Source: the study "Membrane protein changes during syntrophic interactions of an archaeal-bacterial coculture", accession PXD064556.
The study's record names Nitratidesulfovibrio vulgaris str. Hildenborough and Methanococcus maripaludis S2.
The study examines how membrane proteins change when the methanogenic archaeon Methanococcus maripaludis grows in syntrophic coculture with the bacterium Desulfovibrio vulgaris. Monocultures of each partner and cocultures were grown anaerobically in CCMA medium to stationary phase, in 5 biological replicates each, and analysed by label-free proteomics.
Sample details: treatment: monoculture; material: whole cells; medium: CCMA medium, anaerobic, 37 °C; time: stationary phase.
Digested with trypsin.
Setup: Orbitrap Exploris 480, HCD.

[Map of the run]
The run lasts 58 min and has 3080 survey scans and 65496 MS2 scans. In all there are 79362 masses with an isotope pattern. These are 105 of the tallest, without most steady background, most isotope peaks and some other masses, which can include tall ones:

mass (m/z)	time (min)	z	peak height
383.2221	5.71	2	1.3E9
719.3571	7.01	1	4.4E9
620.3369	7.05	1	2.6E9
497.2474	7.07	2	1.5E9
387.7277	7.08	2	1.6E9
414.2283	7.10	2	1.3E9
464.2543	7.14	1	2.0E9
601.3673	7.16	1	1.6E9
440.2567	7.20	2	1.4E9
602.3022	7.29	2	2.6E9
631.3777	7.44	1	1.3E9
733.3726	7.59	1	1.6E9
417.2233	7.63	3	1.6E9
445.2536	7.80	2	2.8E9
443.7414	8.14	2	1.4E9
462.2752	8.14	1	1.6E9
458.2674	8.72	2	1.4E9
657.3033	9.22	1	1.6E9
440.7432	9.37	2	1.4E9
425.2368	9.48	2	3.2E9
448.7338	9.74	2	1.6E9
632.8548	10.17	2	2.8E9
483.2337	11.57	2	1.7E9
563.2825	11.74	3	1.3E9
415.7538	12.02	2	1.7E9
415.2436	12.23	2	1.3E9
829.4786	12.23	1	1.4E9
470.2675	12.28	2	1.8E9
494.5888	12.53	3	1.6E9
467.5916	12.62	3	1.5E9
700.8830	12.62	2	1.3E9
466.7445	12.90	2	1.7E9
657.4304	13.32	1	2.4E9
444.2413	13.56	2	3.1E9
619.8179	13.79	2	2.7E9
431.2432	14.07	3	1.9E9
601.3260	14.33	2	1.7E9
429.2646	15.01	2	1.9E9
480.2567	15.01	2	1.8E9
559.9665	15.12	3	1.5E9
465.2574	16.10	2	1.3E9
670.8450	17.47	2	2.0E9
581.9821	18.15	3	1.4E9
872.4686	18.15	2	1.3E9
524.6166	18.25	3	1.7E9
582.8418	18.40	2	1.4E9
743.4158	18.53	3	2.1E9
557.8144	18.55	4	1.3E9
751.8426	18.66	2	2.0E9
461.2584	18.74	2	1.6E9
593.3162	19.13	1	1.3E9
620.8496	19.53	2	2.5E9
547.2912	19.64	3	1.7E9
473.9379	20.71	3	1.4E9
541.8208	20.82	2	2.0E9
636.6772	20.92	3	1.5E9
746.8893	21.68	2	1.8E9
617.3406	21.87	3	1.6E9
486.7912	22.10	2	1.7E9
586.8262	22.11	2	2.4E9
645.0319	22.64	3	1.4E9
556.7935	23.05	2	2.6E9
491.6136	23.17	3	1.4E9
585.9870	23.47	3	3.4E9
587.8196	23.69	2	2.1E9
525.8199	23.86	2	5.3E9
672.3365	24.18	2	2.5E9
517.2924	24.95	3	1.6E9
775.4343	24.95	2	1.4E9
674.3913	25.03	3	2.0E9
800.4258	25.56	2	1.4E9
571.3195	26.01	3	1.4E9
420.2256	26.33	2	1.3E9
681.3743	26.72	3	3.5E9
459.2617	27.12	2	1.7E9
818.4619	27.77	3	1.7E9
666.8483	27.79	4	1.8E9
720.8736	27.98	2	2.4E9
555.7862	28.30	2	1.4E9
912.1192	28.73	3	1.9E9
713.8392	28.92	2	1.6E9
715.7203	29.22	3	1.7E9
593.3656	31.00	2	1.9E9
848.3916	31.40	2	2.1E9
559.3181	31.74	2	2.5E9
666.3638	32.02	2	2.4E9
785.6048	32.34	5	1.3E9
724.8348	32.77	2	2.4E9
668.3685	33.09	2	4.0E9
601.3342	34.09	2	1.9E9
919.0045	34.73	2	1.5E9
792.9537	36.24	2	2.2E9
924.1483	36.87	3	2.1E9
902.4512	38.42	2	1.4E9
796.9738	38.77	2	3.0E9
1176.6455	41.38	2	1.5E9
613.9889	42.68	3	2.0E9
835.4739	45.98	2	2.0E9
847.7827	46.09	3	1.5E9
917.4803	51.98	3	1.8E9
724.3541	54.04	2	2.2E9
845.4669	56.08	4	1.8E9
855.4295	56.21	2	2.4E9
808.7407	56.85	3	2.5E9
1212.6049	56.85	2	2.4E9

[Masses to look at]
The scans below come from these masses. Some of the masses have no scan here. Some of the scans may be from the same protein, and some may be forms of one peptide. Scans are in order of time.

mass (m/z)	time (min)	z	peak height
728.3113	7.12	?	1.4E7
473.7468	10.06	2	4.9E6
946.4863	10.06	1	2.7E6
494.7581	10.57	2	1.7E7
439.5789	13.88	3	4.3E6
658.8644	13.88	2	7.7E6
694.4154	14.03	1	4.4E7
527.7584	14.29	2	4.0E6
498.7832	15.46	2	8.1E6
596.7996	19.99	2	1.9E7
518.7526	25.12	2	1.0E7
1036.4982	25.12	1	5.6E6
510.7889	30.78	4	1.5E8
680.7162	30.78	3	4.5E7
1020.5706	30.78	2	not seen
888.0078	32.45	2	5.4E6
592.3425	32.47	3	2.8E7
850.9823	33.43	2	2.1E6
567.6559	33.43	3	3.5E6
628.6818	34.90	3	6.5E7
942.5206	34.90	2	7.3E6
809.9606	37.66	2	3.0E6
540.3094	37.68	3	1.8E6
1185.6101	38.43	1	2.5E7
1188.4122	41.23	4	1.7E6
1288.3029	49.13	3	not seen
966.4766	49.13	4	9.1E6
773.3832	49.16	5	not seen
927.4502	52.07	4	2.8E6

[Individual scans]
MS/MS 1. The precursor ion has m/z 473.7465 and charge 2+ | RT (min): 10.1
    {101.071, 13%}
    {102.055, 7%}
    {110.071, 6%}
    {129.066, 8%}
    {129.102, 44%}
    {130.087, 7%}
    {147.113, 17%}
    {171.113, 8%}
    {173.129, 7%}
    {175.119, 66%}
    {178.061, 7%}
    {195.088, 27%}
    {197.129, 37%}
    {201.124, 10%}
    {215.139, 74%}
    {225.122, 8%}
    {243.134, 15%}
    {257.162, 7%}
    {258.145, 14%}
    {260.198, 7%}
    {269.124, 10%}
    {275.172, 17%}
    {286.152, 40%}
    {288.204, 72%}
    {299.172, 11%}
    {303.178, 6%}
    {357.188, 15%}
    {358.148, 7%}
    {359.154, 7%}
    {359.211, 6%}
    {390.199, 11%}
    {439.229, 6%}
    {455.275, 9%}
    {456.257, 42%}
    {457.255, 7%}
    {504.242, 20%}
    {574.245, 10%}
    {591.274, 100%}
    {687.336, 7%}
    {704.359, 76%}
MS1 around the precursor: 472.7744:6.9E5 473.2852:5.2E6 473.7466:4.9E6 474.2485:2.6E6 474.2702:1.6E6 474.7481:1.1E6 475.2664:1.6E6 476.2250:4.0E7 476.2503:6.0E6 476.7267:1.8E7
Best hit: EILSNDQK
Assignment confidence: firm, 99%
Also possible: none
From: Uncharacterized protein (MMP0526, Q6LZU7)
Peak identities:
imm. Q: 101.071
a_1: 102.055
y_1-18: 129.102
y_1-17: 130.087
y_1: 147.113
internal LS-28: 173.129
internal LS: 201.124
a_2: 215.139
b_2-18: 225.122
b_2: 243.134
y_2-18: 257.162
y_2-17: 258.145
y_2: 275.172
y_3: 390.199
y_4: 504.242
y_5-17: 574.245
y_5: 591.274
y_6-17: 687.336
y_6: 704.359

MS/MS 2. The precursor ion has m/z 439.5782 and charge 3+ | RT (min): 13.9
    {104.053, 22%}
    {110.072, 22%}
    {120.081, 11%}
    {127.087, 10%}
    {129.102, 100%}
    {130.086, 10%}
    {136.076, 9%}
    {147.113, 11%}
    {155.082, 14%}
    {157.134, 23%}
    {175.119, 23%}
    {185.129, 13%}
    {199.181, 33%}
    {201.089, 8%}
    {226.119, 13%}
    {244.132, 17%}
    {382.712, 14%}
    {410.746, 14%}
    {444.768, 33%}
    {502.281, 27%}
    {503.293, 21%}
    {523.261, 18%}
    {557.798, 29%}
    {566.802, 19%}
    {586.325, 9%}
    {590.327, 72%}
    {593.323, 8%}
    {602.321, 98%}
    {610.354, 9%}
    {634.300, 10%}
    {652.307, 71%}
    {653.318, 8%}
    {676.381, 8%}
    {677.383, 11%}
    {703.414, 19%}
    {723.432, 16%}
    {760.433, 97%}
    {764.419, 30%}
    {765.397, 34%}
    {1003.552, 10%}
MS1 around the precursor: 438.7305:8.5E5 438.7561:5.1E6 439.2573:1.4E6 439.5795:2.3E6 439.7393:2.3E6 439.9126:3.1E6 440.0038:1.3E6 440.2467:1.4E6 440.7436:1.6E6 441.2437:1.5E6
Best hit: IAEDKGISSQLR
Assignment confidence: firm, 99%
Also possible: none
From: DUF2124 domain-containing protein (MMP0677, Q6LZF2)
Peak identities:
a_2: 157.134
y_1: 175.119
b_2: 185.129
internal AE: 201.089
internal DK: 244.132
y_8^2+: 444.768
y_9^2+: 502.281
y_4: 503.293
y_10-18^2+: 557.798
y_10^2+: 566.802
y_5: 590.327
y_11^2+: 602.321
y_6: 703.414
y_7: 760.433
y_9: 1003.552

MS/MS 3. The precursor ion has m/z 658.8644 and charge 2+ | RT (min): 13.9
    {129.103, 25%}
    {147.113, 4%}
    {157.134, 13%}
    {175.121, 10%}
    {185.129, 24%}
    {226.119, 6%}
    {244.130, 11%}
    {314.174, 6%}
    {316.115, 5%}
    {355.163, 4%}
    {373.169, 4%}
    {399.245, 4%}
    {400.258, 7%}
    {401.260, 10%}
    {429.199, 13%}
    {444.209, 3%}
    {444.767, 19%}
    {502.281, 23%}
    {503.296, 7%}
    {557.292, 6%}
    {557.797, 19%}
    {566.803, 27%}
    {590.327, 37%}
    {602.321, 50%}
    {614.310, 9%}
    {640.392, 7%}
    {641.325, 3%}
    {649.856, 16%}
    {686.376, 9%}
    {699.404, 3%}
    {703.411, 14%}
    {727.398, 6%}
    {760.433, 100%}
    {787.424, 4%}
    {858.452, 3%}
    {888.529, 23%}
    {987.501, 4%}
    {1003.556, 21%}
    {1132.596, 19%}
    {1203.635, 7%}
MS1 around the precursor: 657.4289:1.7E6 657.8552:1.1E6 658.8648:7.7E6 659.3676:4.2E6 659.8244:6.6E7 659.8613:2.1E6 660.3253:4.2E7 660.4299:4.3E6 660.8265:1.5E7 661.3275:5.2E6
The same neutral mass as scan 2, at another charge and at about the same time. Shared peaks include scan 2's y_5, y_6, y_7, y_8^2+, y_9, y_9^2+, y_10^2+ and y_11^2+.
Best hit: IAEDKGISSQLR
Assignment confidence: firm, 99%
Also possible: none
From: DUF2124 domain-containing protein (MMP0677, Q6LZF2)
Peak identities:
a_2: 157.134
y_1: 175.121
b_2: 185.129
internal DK: 244.130
b_3: 314.174
internal AED: 316.115
b_4: 429.199
internal AEDK: 444.209
y_8^2+: 444.767
y_9^2+: 502.281
y_4: 503.296
b_5: 557.292
y_10-18^2+: 557.797
y_10^2+: 566.803
y_5: 590.327
y_11^2+: 602.321
b_6: 614.310
precursor-18^2+: 649.856
a_7: 699.404
y_6: 703.411
b_7: 727.398
y_7: 760.433
y_8: 888.529
y_9: 1003.556
y_10: 1132.596
y_11: 1203.635

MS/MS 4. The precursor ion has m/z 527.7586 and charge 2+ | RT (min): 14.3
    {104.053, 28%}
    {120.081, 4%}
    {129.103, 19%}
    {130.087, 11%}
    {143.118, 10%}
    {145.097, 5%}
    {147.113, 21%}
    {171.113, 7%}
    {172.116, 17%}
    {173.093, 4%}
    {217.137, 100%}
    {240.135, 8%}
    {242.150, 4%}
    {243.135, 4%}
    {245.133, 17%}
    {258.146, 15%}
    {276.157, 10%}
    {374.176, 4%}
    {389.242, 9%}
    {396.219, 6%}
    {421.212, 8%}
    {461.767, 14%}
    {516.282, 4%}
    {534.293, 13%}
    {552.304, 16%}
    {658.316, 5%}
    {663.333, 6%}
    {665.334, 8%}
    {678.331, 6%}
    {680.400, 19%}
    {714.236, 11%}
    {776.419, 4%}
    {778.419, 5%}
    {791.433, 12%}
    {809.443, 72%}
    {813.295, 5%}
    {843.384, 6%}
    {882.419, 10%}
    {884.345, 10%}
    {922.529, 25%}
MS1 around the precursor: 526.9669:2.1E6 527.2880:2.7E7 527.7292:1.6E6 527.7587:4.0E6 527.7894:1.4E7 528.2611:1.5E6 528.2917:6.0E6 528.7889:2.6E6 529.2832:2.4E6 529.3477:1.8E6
Best hit: ATGFTDTDVK
Assignment confidence: fair, 65%
Also possible: anything else - speculative, 35%
From: Uncharacterized protein (MMP0526, Q6LZU7), if the peptide is right
Peak identities:
imm. F: 120.081
y_1-18: 129.103
y_1-17: 130.087
a_2: 145.097
y_1: 147.113
b_2: 173.093
y_6: 678.331
y_8: 882.419
Probable co-eluting peptide: MIEKYIEK, charge 2, m/z 527.29; its peaks: b_2 245.133, y_2 276.157, b_3 374.176, y_3 389.242, y_4 552.304, b_5 665.334, y_5 680.400, b_6 778.419, y_6 809.443, y_7 922.529

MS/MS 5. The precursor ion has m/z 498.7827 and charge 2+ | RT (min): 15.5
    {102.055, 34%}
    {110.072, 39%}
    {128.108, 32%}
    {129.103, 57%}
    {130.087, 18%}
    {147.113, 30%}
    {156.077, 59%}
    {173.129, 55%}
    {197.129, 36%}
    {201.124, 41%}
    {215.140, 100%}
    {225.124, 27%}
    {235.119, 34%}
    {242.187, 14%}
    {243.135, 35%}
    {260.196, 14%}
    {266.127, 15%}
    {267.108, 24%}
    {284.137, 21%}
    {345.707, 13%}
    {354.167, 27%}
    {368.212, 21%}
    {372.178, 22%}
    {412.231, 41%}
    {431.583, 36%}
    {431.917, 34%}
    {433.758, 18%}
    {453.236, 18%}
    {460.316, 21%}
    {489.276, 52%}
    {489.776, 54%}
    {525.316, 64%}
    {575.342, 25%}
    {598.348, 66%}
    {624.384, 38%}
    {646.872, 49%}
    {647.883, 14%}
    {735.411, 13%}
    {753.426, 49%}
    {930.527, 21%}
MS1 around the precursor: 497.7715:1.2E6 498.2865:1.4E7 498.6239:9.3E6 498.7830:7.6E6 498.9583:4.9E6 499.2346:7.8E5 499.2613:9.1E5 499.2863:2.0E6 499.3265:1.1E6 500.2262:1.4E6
Best hit: ELEVLKQH picked at isotope +1
Assignment confidence: firm, 99%
Also possible: none
From: Replication protein A (rpa, Q6LYF9)
Peak identities:
a_1: 102.055
imm. H: 110.072
y_1: 156.077
a_2: 215.140
b_2-18: 225.124
internal LK: 242.187
b_2: 243.135
y_2-18: 266.127
y_2-17: 267.108
y_2: 284.137
b_3-18: 354.167
y_6-18^2+: 368.212
b_3: 372.178
y_3: 412.231
y_7^2+: 433.758
b_4-18: 453.236
precursor-18^2+: 489.276
precursor-18^2+ isotope: 489.776
y_4: 525.316
y_5: 624.384
y_6-18: 735.411
y_6: 753.426

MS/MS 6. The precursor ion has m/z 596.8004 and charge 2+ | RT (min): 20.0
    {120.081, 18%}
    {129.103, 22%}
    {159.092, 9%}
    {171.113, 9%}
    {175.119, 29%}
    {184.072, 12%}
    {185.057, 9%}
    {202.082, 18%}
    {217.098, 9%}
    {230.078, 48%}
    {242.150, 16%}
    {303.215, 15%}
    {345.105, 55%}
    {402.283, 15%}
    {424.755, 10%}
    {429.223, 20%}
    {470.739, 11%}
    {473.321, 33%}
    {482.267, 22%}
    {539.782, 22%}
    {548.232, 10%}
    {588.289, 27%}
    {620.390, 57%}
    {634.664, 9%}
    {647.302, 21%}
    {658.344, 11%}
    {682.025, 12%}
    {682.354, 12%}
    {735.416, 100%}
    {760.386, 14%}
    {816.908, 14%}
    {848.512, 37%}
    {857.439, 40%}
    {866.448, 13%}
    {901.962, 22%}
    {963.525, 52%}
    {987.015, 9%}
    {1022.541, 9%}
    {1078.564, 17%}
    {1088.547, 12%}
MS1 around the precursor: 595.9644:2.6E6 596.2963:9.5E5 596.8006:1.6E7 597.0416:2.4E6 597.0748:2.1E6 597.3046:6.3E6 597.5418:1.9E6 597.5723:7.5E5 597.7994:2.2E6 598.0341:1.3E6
Best hit: NDDLDFAVKR
Assignment confidence: good, 90%
Also possible: none
From: Replication protein A (rpa, Q6LYF9)
Peak identities:
imm. F: 120.081
internal AV: 171.113
y_1: 175.119
a_2: 202.082
b_2: 230.078
y_2: 303.215
b_3: 345.105
y_3: 402.283
y_7^2+: 424.755
y_4: 473.321
y_8^2+: 482.267
y_9^2+: 539.782
precursor-17^2+: 588.289
y_5: 620.390
y_6: 735.416
y_8: 963.525
y_9: 1078.564

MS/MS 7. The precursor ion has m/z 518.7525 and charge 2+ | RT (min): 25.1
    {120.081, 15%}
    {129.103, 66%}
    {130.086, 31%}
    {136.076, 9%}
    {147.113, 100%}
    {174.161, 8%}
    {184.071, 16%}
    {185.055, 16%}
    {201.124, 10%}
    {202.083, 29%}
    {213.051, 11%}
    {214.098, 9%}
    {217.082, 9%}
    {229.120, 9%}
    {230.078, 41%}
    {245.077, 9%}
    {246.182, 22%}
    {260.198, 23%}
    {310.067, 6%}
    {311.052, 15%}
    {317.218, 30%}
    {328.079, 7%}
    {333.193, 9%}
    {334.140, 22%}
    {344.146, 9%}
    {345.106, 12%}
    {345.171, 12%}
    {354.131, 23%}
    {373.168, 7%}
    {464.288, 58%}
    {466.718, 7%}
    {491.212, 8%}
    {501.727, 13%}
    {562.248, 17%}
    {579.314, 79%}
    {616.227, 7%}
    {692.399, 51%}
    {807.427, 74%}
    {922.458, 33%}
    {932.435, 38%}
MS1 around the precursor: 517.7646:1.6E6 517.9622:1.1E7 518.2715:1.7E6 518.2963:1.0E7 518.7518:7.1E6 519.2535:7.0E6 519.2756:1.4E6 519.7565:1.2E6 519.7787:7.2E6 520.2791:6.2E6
Against scan 6, this peptide measures about 156.10 Da lighter. The peaks in common include scan 6's b_2 and b_3. Shifted by that mass: scan 6's y_3 to 246.182 (y_2 here), y_4 to 317.218 (y_3 here), y_5 to 464.288 (y_4 here), y_6 to 579.314 (y_5 here), y_8 to 807.427 (y_7 here).
Best hit: NDDLDFAVK
Assignment confidence: firm, 99%
Also possible: none
From: Replication protein A (rpa, Q6LYF9)
Peak identities:
imm. F: 120.081
y_1-18: 129.103
y_1-17: 130.086
y_1: 147.113
internal DL-28: 201.124
a_2: 202.083
b_2-17: 213.051
internal DL: 229.120
b_2: 230.078
y_2: 246.182
y_3: 317.218
b_3-17: 328.079
internal DFA: 334.140
internal DDL: 344.146
b_3: 345.106
y_4: 464.288
internal DLDF: 491.212
y_5: 579.314
y_6: 692.399
y_7: 807.427
y_8: 922.458

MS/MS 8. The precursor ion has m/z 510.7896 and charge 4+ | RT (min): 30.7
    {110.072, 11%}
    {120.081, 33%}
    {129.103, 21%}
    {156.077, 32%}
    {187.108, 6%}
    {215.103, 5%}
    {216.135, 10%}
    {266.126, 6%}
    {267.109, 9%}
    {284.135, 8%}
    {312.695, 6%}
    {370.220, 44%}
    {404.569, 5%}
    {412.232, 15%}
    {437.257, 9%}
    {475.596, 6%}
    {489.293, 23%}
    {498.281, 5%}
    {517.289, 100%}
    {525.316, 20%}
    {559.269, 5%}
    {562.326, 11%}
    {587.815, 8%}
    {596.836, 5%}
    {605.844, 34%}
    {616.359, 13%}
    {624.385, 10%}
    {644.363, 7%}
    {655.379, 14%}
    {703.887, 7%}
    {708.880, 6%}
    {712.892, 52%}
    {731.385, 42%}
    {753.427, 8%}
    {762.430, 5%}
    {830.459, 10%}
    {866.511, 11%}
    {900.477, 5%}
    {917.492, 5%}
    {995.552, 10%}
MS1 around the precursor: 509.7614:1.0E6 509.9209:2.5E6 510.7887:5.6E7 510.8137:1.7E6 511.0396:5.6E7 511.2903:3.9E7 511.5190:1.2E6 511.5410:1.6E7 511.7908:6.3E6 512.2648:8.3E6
Best hit: RVNFVDVSKELEVLKQH
Assignment confidence: firm, 99%
Also possible: none
From: Replication protein A (rpa, Q6LYF9)
Peak identities:
imm. H: 110.072
b_2-17^2+: 120.081
y_1: 156.077
internal VS: 187.108
internal VD: 215.103
internal SK: 216.135
y_2-18: 266.126
y_2-17: 267.109
y_2: 284.135
y_5^2+: 312.695
b_3: 370.220
y_3: 412.232
y_11^3+: 437.257
y_12^3+: 475.596
a_4: 489.293
y_8^2+: 498.281
b_4: 517.289
y_4: 525.316
y_9^2+: 562.326
b_10^2+: 587.815
y_10-18^2+: 596.836
y_10^2+: 605.844
b_5: 616.359
y_5: 624.385
b_11^2+: 644.363
y_11^2+: 655.379
y_12-18^2+: 703.887
b_12^2+: 708.880
y_12^2+: 712.892
b_6: 731.385
y_6: 753.427
y_13^2+: 762.430
b_7: 830.459
y_7: 866.511
b_8: 917.492
y_8: 995.552

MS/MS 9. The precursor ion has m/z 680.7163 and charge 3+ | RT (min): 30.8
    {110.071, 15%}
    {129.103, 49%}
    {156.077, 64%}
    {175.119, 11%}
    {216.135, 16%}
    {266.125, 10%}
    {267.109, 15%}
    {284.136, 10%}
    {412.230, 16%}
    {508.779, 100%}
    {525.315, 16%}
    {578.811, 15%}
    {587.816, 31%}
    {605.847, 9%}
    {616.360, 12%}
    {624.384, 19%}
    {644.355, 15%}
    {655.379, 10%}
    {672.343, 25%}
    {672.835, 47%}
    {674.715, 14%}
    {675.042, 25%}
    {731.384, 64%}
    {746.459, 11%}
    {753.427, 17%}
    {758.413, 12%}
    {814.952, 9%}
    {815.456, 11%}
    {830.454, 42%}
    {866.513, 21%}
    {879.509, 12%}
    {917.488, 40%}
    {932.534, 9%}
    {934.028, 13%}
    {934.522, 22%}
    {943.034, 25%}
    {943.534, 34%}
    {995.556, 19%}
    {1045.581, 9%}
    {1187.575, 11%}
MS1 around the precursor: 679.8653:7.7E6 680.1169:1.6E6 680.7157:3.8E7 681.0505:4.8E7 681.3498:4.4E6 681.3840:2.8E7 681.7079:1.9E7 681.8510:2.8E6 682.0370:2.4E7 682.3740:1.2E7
Same neutral mass as scan 8, in a different charge state and at about the same time. Shared peaks include scan 8's y_3, y_4, y_5, y_6, y_7, y_8, y_10^2+ and y_11^2+.
Best hit: RVNFVDVSKELEVLKQH
Assignment confidence: firm, 99%
Also possible: none
From: Replication protein A (rpa, Q6LYF9)
Peak identities:
imm. H: 110.071
y_1: 156.077
internal SK: 216.135
y_2-18: 266.125
y_2-17: 267.109
y_2: 284.136
y_3: 412.230
y_4: 525.315
b_10-18^2+: 578.811
b_10^2+: 587.816
y_10^2+: 605.847
b_5: 616.360
y_5: 624.384
b_11^2+: 644.355
y_11^2+: 655.379
precursor-18^3+: 674.715
precursor-17^3+: 675.042
b_6: 731.384
y_6: 753.427
b_13^2+: 758.413
b_14^2+: 814.952
b_14^2+ isotope: 815.456
b_7: 830.454
y_7: 866.513
b_8: 917.488
b_16-18^2+: 934.028
b_16-17^2+: 934.522
b_16^2+: 943.034
b_16^2+ isotope: 943.534
y_8: 995.556
b_9: 1045.581

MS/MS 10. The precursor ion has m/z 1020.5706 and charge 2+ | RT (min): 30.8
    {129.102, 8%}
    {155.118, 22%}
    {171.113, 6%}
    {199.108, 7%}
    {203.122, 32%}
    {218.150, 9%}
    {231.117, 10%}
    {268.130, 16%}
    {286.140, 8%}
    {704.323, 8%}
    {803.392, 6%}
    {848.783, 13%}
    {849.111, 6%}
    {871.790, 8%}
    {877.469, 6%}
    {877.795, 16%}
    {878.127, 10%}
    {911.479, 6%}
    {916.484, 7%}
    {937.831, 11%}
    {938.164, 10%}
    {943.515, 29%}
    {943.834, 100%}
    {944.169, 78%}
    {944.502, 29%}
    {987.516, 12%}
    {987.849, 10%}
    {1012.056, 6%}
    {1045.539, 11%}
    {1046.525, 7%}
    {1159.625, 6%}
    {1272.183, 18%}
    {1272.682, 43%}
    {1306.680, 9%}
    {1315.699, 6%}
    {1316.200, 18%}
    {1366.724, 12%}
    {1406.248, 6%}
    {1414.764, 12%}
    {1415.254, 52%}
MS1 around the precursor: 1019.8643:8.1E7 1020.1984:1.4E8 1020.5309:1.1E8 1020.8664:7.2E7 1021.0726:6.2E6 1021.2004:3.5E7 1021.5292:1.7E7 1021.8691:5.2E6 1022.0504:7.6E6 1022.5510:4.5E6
Best hit: RVNFVDVSKELEVLKQH
Assignment confidence: tentative, 60%
Also possible: IVKLAGGIFDTHSRIADAR - speculative, 10%; anything else - speculative, 30%
More than one peptide fits the precursor and some of the fragments.
From: Replication protein A (rpa, Q6LYF9), if the peptide is right
Peak identities (first sequence):
precursor-17^2+: 1012.056

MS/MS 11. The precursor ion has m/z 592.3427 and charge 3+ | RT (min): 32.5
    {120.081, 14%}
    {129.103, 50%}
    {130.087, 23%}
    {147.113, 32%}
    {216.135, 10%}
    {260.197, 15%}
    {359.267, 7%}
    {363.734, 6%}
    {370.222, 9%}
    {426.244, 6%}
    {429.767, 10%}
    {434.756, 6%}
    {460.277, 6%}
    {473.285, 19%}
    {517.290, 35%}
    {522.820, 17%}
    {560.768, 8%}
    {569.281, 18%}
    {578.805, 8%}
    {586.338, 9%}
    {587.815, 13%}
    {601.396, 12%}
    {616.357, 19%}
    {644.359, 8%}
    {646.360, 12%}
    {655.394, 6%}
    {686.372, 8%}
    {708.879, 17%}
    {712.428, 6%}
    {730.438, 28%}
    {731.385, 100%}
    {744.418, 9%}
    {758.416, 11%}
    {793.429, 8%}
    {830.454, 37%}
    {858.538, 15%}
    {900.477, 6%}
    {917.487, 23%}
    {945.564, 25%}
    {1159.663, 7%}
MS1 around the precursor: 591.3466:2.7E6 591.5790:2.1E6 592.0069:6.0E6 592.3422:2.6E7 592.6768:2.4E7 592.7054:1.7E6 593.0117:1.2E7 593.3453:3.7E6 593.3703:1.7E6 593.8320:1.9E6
Against scan 9, the neutral mass is about 265.12 Da lighter. Shared peaks include scan 9's b_5, b_6, b_7, b_8, b_10^2+, b_11^2+ and b_13^2+. Shifted by that mass: that scan's y_3 to 147.113 (y_1 here), y_4 to 260.197 (y_2 here), y_5 to 359.267 (y_3 here), y_7 to 601.396 (y_5 here), y_8 to 730.438 (y_6 here).
Best hit: RVNFVDVSKELEVLK
Assignment confidence: firm, 99%
Also possible: none
From: Replication protein A (rpa, Q6LYF9)
Peak identities:
b_2-17^2+: 120.081
y_1-18: 129.103
y_1-17: 130.087
y_1: 147.113
internal SK: 216.135
y_2: 260.197
y_3: 359.267
b_3: 370.222
y_7^2+: 429.767
y_8^2+: 473.285
b_4: 517.290
y_9^2+: 522.820
b_10-18^2+: 578.805
precursor-18^3+: 586.338
b_10^2+: 587.815
y_5: 601.396
b_5: 616.357
b_11^2+: 644.359
b_12^2+: 708.879
y_6-18: 712.428
y_6: 730.438
b_6: 731.385
b_13^2+: 758.416
b_7: 830.454
y_7: 858.538
b_8: 917.487
y_8: 945.564
y_10: 1159.663

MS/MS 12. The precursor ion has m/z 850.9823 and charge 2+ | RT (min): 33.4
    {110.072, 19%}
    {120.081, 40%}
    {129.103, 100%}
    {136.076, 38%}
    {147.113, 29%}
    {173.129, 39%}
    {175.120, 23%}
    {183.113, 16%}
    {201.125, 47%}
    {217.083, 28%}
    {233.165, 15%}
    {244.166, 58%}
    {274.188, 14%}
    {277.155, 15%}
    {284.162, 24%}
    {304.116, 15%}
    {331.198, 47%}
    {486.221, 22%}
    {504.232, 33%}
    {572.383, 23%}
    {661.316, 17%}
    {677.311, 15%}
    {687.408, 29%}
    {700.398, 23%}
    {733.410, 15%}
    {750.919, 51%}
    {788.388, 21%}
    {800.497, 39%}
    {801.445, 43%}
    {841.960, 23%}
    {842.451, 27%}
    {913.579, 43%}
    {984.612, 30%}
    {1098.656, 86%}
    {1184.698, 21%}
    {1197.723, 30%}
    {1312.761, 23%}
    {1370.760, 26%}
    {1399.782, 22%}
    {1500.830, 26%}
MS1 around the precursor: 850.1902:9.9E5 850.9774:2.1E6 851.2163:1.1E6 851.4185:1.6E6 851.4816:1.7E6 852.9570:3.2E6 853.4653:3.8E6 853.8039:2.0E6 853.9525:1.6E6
Best hit: VTTSDVNALIDKISPK
Assignment confidence: firm, 99%
Also possible: none
From: DUF2124 domain-containing protein (MMP0677, Q6LZF2)
Peak identities:
y_1-18: 129.103
y_1: 147.113
a_2: 173.129
b_2-18: 183.113
b_2: 201.125
y_2: 244.166
b_3-18: 284.162
internal TSD: 304.116
y_3: 331.198
b_5-18: 486.221
b_5: 504.232
y_5: 572.383
y_6: 687.408
y_13^2+: 700.398
y_14^2+: 750.919
b_8: 788.388
y_7: 800.497
y_15^2+: 801.445
y_8: 913.579
y_9: 984.612
y_10: 1098.656
y_11: 1197.723
y_12: 1312.761
b_13: 1370.760
y_13: 1399.782
y_14: 1500.830

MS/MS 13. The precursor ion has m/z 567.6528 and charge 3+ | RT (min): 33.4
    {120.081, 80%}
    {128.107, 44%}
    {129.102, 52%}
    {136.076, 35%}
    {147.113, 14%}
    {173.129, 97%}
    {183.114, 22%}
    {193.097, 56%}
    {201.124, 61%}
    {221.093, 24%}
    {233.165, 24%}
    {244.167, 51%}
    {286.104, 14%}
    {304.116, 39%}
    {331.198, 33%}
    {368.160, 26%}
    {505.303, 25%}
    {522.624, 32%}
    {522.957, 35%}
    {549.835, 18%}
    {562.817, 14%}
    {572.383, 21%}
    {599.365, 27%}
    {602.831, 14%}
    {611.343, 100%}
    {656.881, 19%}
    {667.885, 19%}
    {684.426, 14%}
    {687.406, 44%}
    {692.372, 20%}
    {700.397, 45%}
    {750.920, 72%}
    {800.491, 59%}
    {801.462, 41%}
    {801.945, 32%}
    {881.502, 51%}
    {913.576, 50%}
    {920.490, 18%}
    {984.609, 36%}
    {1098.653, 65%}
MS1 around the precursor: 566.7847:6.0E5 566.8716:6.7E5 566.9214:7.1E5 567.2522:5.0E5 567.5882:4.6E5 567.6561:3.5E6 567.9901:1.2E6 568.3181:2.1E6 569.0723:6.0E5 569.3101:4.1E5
Same neutral mass as scan 12, in a different charge state and at about the same time. Shared peaks include that scan's y_5, y_6, y_7, y_8, y_9, y_10, y_13^2+ and y_14^2+.
Best hit: VTTSDVNALIDKISPK
Assignment confidence: firm, 99%
Also possible: none
From: DUF2124 domain-containing protein (MMP0677, Q6LZF2)
Peak identities:
y_1-18: 129.102
y_1: 147.113
a_2: 173.129
b_2-18: 183.114
b_2: 201.124
y_2: 244.167
internal TSD-18: 286.104
internal TSD: 304.116
y_3: 331.198
y_10^2+: 549.835
y_5: 572.383
y_11^2+: 599.365
y_12^2+: 656.881
y_6: 687.406
y_13^2+: 700.397
y_14^2+: 750.920
y_7: 800.491
y_8: 913.576
y_9: 984.609
y_10: 1098.653

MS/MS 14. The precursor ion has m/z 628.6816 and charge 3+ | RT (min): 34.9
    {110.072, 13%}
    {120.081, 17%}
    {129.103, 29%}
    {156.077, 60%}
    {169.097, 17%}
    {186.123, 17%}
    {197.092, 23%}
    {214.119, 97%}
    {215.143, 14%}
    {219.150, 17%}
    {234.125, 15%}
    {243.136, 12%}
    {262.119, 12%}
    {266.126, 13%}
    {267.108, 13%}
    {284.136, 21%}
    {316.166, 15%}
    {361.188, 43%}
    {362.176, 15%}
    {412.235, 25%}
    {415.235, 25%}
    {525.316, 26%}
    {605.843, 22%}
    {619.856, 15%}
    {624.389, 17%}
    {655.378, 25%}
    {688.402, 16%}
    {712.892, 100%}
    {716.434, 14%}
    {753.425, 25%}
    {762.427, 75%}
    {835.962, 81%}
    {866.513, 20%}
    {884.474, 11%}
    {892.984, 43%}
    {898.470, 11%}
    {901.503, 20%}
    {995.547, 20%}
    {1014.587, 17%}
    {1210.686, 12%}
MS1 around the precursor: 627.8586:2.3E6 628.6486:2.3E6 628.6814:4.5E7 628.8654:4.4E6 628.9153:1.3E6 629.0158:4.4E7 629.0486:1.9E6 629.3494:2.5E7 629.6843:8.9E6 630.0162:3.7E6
Against scan 9, this peptide measures about 156.10 Da lighter. The peaks in common include scan 9's y_3, y_4, y_5, y_6, y_7, y_8, y_10^2+ and y_11^2+.
Best hit: VNFVDVSKELEVLKQH
Assignment confidence: firm, 99%
Also possible: none
From: Replication protein A (rpa, Q6LYF9)
Peak identities:
imm. H: 110.072
imm. F: 120.081
y_1: 156.077
a_2: 186.123
b_2-17: 197.092
b_2: 214.119
internal NF-28: 234.125
internal EL: 243.136
internal NF: 262.119
y_2-18: 266.126
y_2-17: 267.108
y_2: 284.136
b_3: 361.188
y_3: 412.235
y_4: 525.316
y_10^2+: 605.843
y_5: 624.389
y_11^2+: 655.378
y_12^2+: 712.892
y_6: 753.425
y_13^2+: 762.427
y_14^2+: 835.962
y_7: 866.513
y_15-17^2+: 884.474
y_15^2+: 892.984
y_8: 995.547
y_10: 1210.686

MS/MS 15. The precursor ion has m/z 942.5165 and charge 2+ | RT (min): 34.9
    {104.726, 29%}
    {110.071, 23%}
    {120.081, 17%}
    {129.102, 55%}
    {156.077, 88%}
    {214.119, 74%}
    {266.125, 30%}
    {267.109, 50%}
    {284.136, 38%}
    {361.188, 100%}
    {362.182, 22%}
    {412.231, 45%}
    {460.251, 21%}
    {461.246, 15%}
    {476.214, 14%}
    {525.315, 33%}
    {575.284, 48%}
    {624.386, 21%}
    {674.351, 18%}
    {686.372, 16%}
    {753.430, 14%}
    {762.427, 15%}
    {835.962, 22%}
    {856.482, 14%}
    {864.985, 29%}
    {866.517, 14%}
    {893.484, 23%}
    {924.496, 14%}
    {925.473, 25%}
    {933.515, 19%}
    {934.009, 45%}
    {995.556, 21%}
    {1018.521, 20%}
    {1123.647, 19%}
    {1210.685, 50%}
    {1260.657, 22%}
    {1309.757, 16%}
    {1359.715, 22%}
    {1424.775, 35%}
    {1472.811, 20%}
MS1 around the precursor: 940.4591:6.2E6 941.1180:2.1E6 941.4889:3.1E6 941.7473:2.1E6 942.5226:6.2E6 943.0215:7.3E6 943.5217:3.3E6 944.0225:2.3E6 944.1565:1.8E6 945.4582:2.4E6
Same neutral mass as scan 14, at another charge and at about the same time. Recurring here: that scan's y_4, y_5, y_6, y_7, y_8, y_10, y_13^2+ and y_14^2+.
Best hit: VNFVDVSKELEVLKQH
Assignment confidence: firm, 99%
Also possible: none
From: Replication protein A (rpa, Q6LYF9)
Peak identities:
imm. H: 110.071
imm. F: 120.081
y_1: 156.077
b_2: 214.119
y_2-18: 266.125
y_2-17: 267.109
y_2: 284.136
b_3: 361.188
y_3: 412.231
b_4: 460.251
internal NFVD: 476.214
y_4: 525.315
b_5: 575.284
y_5: 624.386
b_6: 674.351
y_6: 753.430
y_13^2+: 762.427
y_14^2+: 835.962
b_15^2+: 864.985
y_7: 866.517
precursor-18^2+: 933.515
precursor-17^2+: 934.009
y_8: 995.556
b_9: 1018.521
y_9: 1123.647
y_10: 1210.685
b_11: 1260.657
y_11: 1309.757
b_12: 1359.715
y_12: 1424.775
b_13: 1472.811

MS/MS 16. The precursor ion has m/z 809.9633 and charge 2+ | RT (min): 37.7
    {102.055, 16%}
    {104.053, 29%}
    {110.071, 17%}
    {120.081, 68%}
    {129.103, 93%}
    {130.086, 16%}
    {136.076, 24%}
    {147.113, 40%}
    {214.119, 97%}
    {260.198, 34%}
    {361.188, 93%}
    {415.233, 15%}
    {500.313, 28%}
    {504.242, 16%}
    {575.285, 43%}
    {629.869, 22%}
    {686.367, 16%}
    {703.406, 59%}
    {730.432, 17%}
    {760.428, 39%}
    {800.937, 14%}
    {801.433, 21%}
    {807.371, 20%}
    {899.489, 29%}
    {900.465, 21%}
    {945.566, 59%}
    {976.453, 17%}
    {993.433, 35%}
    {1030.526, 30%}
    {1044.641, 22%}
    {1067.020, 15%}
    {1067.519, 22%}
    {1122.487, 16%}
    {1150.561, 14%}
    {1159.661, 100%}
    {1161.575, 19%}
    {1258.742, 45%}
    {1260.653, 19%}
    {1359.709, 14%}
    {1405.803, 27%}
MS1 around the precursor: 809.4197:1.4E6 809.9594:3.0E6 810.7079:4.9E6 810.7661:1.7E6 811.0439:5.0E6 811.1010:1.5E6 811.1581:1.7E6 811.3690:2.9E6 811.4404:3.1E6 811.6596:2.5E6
Relative to scan 11, the neutral mass is about 156.09 Da lighter. Shared peaks include that scan's y_1, y_2, y_6, y_8 and y_10. Moved by the same mass: that scan's b_4 to 361.188 (b_3 here), b_6 to 575.285 (b_5 here).
Best hit: VNFVDVSKELEVLK
Assignment confidence: firm, 99%
Also possible: none
From: Replication protein A (rpa, Q6LYF9)
Peak identities:
imm. E: 102.055
imm. F: 120.081
y_1-18: 129.103
y_1-17: 130.086
y_1: 147.113
b_2: 214.119
y_2: 260.198
b_3: 361.188
b_5: 575.285
y_11^2+: 629.869
y_12^2+: 703.406
y_6: 730.432
y_13^2+: 760.428
y_8: 945.566
y_9: 1044.641
y_10: 1159.661
b_11: 1260.653
b_12: 1359.709
y_12: 1405.803
Probable co-eluting peptide: ATLKENLEMMFEGETMANNEK, charge 3, m/z 810.71; its peaks: y_4 504.242, y_7 807.371, b_8 899.489, y_9 993.433, b_9 1030.526, b_10 1161.575

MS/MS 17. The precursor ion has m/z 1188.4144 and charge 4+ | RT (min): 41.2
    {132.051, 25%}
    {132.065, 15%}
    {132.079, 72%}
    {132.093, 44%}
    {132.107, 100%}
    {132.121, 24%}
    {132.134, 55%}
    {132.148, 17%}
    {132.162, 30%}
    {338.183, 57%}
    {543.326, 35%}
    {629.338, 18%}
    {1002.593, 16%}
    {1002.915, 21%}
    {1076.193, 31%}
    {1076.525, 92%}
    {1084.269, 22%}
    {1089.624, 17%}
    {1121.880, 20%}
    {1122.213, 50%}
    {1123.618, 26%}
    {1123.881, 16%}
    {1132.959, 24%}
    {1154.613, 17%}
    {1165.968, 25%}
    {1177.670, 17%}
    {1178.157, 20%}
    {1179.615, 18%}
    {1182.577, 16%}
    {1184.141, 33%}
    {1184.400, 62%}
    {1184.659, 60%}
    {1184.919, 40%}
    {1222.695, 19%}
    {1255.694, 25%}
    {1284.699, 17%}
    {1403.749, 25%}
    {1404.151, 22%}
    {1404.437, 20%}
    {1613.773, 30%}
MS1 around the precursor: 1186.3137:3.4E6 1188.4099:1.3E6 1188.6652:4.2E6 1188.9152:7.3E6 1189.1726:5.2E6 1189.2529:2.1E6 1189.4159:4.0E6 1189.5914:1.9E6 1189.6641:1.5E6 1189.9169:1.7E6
Best hit: no reliable match

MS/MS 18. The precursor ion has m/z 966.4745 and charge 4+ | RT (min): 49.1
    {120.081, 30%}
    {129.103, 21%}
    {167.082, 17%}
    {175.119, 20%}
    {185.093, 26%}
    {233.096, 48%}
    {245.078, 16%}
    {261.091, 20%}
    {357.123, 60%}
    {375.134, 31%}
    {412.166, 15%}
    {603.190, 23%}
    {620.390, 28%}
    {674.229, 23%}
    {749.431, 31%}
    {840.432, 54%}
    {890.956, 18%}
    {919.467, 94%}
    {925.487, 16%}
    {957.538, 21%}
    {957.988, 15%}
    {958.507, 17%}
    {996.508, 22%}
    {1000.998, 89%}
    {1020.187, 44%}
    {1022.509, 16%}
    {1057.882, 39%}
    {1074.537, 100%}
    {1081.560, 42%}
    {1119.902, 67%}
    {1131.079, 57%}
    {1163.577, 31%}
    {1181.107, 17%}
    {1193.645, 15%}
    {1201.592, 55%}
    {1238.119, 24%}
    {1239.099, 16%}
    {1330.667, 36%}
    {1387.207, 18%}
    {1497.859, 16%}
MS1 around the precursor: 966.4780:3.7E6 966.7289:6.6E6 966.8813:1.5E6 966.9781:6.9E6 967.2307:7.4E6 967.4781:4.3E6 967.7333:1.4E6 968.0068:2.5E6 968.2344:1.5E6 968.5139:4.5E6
Best hit: EMNMDALADVLGKDVLFYGTPSFRNDDLDFAVKR
Assignment confidence: firm, 99%
Also possible: none
From: Replication protein A (rpa, Q6LYF9)
Peak identities:
imm. F: 120.081
internal PS-18: 167.082
y_1: 175.119
internal PS: 185.093
a_2: 233.096
b_2: 261.091
b_3-18: 357.123
b_3: 375.134
b_5-18: 603.190
y_5: 620.390
b_6-18: 674.229
y_14^2+: 840.432
y_15^2+: 890.956
y_16^2+: 919.467
y_26^3+: 996.508
y_17^2+: 1000.998
y_27^3+: 1020.187
y_28^3+: 1057.882
y_18^2+: 1074.537
y_29^3+: 1081.560
y_30^3+: 1119.902
y_19^2+: 1131.079
y_31^3+: 1163.577
y_32^3+: 1201.592
y_21^2+: 1238.119
y_23^2+: 1330.667
y_24^2+: 1387.207

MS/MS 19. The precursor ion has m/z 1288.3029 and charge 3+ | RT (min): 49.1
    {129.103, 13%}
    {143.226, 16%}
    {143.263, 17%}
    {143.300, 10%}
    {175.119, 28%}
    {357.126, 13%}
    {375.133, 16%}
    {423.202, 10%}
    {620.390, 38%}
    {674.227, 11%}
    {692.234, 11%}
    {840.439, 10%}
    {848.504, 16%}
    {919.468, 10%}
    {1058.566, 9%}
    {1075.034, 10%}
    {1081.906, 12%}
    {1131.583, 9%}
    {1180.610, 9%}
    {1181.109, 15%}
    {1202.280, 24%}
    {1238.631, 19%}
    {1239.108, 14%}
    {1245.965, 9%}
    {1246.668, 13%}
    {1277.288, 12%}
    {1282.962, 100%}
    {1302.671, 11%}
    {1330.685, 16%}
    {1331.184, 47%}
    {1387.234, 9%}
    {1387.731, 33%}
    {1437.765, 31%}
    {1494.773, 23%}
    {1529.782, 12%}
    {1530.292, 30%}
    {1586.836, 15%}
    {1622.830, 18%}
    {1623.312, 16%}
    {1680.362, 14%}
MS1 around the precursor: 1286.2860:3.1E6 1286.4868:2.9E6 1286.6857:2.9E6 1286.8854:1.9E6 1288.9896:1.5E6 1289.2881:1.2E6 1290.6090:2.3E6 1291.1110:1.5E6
The same neutral mass as scan 18, at another charge and at about the same time. Recurring here: that scan's b_3, y_1, y_5, y_14^2+, y_16^2+, y_23^2+ and y_24^2+.
Best hit: EMNMDALADVLGKDVLFYGTPSFRNDDLDFAVKR
Assignment confidence: good, 90%
Also possible: none
From: Replication protein A (rpa, Q6LYF9)
Peak identities:
y_1: 175.119
b_3-18: 357.126
b_3: 375.133
y_5: 620.390
b_6-18: 674.227
b_6: 692.234
y_14^2+: 840.439
y_7: 848.504
y_16^2+: 919.468
y_20^2+: 1180.610
y_20^2+ isotope: 1181.109
y_23^2+: 1330.685
y_23^2+ isotope: 1331.184
y_24^2+: 1387.234
y_27^2+: 1529.782
y_27^2+ isotope: 1530.292

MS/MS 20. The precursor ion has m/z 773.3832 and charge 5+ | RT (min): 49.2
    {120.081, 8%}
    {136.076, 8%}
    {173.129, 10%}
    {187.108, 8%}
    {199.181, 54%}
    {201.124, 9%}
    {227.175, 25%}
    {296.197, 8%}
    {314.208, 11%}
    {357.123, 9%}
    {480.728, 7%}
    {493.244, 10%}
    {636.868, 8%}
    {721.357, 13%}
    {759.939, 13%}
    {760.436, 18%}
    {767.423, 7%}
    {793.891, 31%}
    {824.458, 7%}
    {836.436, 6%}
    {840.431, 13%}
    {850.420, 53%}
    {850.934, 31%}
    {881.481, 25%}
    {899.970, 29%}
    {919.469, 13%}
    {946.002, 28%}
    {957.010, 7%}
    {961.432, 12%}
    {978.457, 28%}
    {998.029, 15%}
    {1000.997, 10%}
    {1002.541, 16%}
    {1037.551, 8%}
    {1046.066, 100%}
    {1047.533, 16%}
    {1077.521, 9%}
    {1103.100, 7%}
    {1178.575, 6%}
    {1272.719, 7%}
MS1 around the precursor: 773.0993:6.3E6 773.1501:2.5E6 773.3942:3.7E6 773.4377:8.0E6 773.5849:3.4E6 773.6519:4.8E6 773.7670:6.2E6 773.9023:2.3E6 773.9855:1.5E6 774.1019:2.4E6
The same neutral mass as scan 18, in a different charge state and at about the same time. The peaks in common include scan 18's y_14^2+, y_16^2+ and y_17^2+.
Best hit: EMNMDALADVLGKDVLFYGTPSFRNDDLDFAVKR
Assignment confidence: tentative, 60%
Also possible: anything else - tentative, 40%
From: Replication protein A (rpa, Q6LYF9), if the peptide is right
Peak identities:
imm. F: 120.081
imm. Y: 136.076
b_3-18: 357.123
y_14^2+: 840.431
y_16^2+: 919.469
y_17^2+: 1000.997
Probable co-eluting peptide: DVYSGLDKHLIETDLVLTVQEDITNMK, charge 4, m/z 773.15; its peaks: y_4 493.244, y_6 721.357, y_8 978.457, y_9 1077.521, y_10 1178.575

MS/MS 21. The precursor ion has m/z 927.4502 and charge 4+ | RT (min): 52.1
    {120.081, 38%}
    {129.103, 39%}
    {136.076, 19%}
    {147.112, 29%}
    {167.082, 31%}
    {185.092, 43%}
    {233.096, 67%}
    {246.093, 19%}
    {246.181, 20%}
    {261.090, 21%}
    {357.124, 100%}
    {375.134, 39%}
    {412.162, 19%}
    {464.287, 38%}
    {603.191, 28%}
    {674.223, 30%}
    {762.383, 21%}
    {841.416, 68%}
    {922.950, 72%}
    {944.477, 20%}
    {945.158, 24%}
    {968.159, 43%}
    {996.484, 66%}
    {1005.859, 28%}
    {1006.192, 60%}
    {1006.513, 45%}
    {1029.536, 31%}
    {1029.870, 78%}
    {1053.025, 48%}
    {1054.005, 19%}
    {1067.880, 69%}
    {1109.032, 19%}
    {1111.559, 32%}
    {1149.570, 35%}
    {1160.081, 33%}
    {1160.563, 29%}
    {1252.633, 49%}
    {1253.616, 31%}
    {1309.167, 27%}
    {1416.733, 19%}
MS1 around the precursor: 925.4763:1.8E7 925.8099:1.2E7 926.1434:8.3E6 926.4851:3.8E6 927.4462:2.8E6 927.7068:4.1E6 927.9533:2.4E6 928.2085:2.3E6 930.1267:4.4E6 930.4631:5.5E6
Compared with scan 18, the neutral mass is about 156.10 Da lighter. Shared peaks include scan 18's b_2 and b_3. Shifted by that mass, divided by the ion's charge: scan 18's y_5 to 464.287 (y_4 here), y_14^2+ to 762.383 (y_13^2+ here), y_16^2+ to 841.416 (y_15^2+ here), y_17^2+ to 922.950 (y_16^2+ here), y_18^2+ to 996.484 (y_17^2+ here).
Best hit: EMNMDALADVLGKDVLFYGTPSFRNDDLDFAVK
Assignment confidence: firm, 99%
Also possible: none
From: Replication protein A (rpa, Q6LYF9)
Peak identities:
imm. F: 120.081
y_1-18: 129.103
imm. Y: 136.076
y_1: 147.112
internal PS-18: 167.082
internal PS: 185.092
a_2: 233.096
internal MN: 246.093
y_2: 246.181
b_2: 261.090
b_3-18: 357.124
b_3: 375.134
y_4: 464.287
b_5-18: 603.191
b_6-18: 674.223
y_13^2+: 762.383
y_15^2+: 841.416
y_16^2+: 922.950
y_25^3+: 944.477
y_26^3+: 968.159
y_17^2+: 996.484
y_27^3+: 1005.859
y_27^3+ isotope: 1006.192
y_28^3+: 1029.536
y_28^3+ isotope: 1029.870
y_18^2+: 1053.025
y_29^3+: 1067.880
y_30^3+: 1111.559
y_31^3+: 1149.570
y_20^2+: 1160.081
y_22^2+: 1252.633
y_23^2+: 1309.167

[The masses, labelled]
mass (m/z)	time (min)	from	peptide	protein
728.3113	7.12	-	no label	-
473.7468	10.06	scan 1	EILSNDQK	Uncharacterized protein (Q6LZU7)
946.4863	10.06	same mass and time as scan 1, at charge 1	EILSNDQK	Uncharacterized protein (Q6LZU7)
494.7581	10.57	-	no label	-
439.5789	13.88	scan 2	IAEDKGISSQLR	DUF2124 domain-containing protein (Q6LZF2)
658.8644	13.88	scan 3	IAEDKGISSQLR	DUF2124 domain-containing protein (Q6LZF2)
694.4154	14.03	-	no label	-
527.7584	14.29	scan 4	ATGFTDTDVK (uncertain)	Uncharacterized protein (Q6LZU7), if the peptide is right
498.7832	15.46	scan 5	ELEVLKQH picked at isotope +1	rpa
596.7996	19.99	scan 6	NDDLDFAVKR	rpa
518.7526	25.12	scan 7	NDDLDFAVK	rpa
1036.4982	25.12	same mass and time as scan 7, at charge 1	NDDLDFAVK	rpa
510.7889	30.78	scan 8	RVNFVDVSKELEVLKQH	rpa
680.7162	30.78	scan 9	RVNFVDVSKELEVLKQH	rpa
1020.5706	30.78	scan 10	RVNFVDVSKELEVLKQH (uncertain)	rpa, if the peptide is right
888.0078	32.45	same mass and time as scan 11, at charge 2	RVNFVDVSKELEVLK	rpa
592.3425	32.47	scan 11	RVNFVDVSKELEVLK	rpa
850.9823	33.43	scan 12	VTTSDVNALIDKISPK	DUF2124 domain-containing protein (Q6LZF2)
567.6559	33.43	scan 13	VTTSDVNALIDKISPK	DUF2124 domain-containing protein (Q6LZF2)
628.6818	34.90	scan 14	VNFVDVSKELEVLKQH	rpa
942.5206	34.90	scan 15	VNFVDVSKELEVLKQH	rpa
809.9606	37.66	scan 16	VNFVDVSKELEVLK	rpa
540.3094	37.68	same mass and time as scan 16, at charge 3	VNFVDVSKELEVLK	rpa
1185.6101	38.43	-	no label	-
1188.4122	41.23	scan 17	no label	-
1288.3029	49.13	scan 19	EMNMDALADVLGKDVLFYGTPSFRNDDLDFAVKR	rpa
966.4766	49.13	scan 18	EMNMDALADVLGKDVLFYGTPSFRNDDLDFAVKR	rpa
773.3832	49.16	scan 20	EMNMDALADVLGKDVLFYGTPSFRNDDLDFAVKR (uncertain)	rpa, if the peptide is right
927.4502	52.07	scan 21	EMNMDALADVLGKDVLFYGTPSFRNDDLDFAVK	rpa

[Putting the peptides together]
- Scans 2, 3, 12 and 13: 2 peptides of DUF2124 domain-containing protein (MMP0677, Q6LZF2). These scans cover residues 4-15 and 105-120 of its 158 residues.
- Scans 5, 6, 7, 8, 9, 11, 14, 15, 16, 18, 19 and 21: 9 peptides of Replication protein A (rpa, Q6LYF9). These scans cover residues 593-642 of its 642 residues. Scans 10 and 20 may belong here too.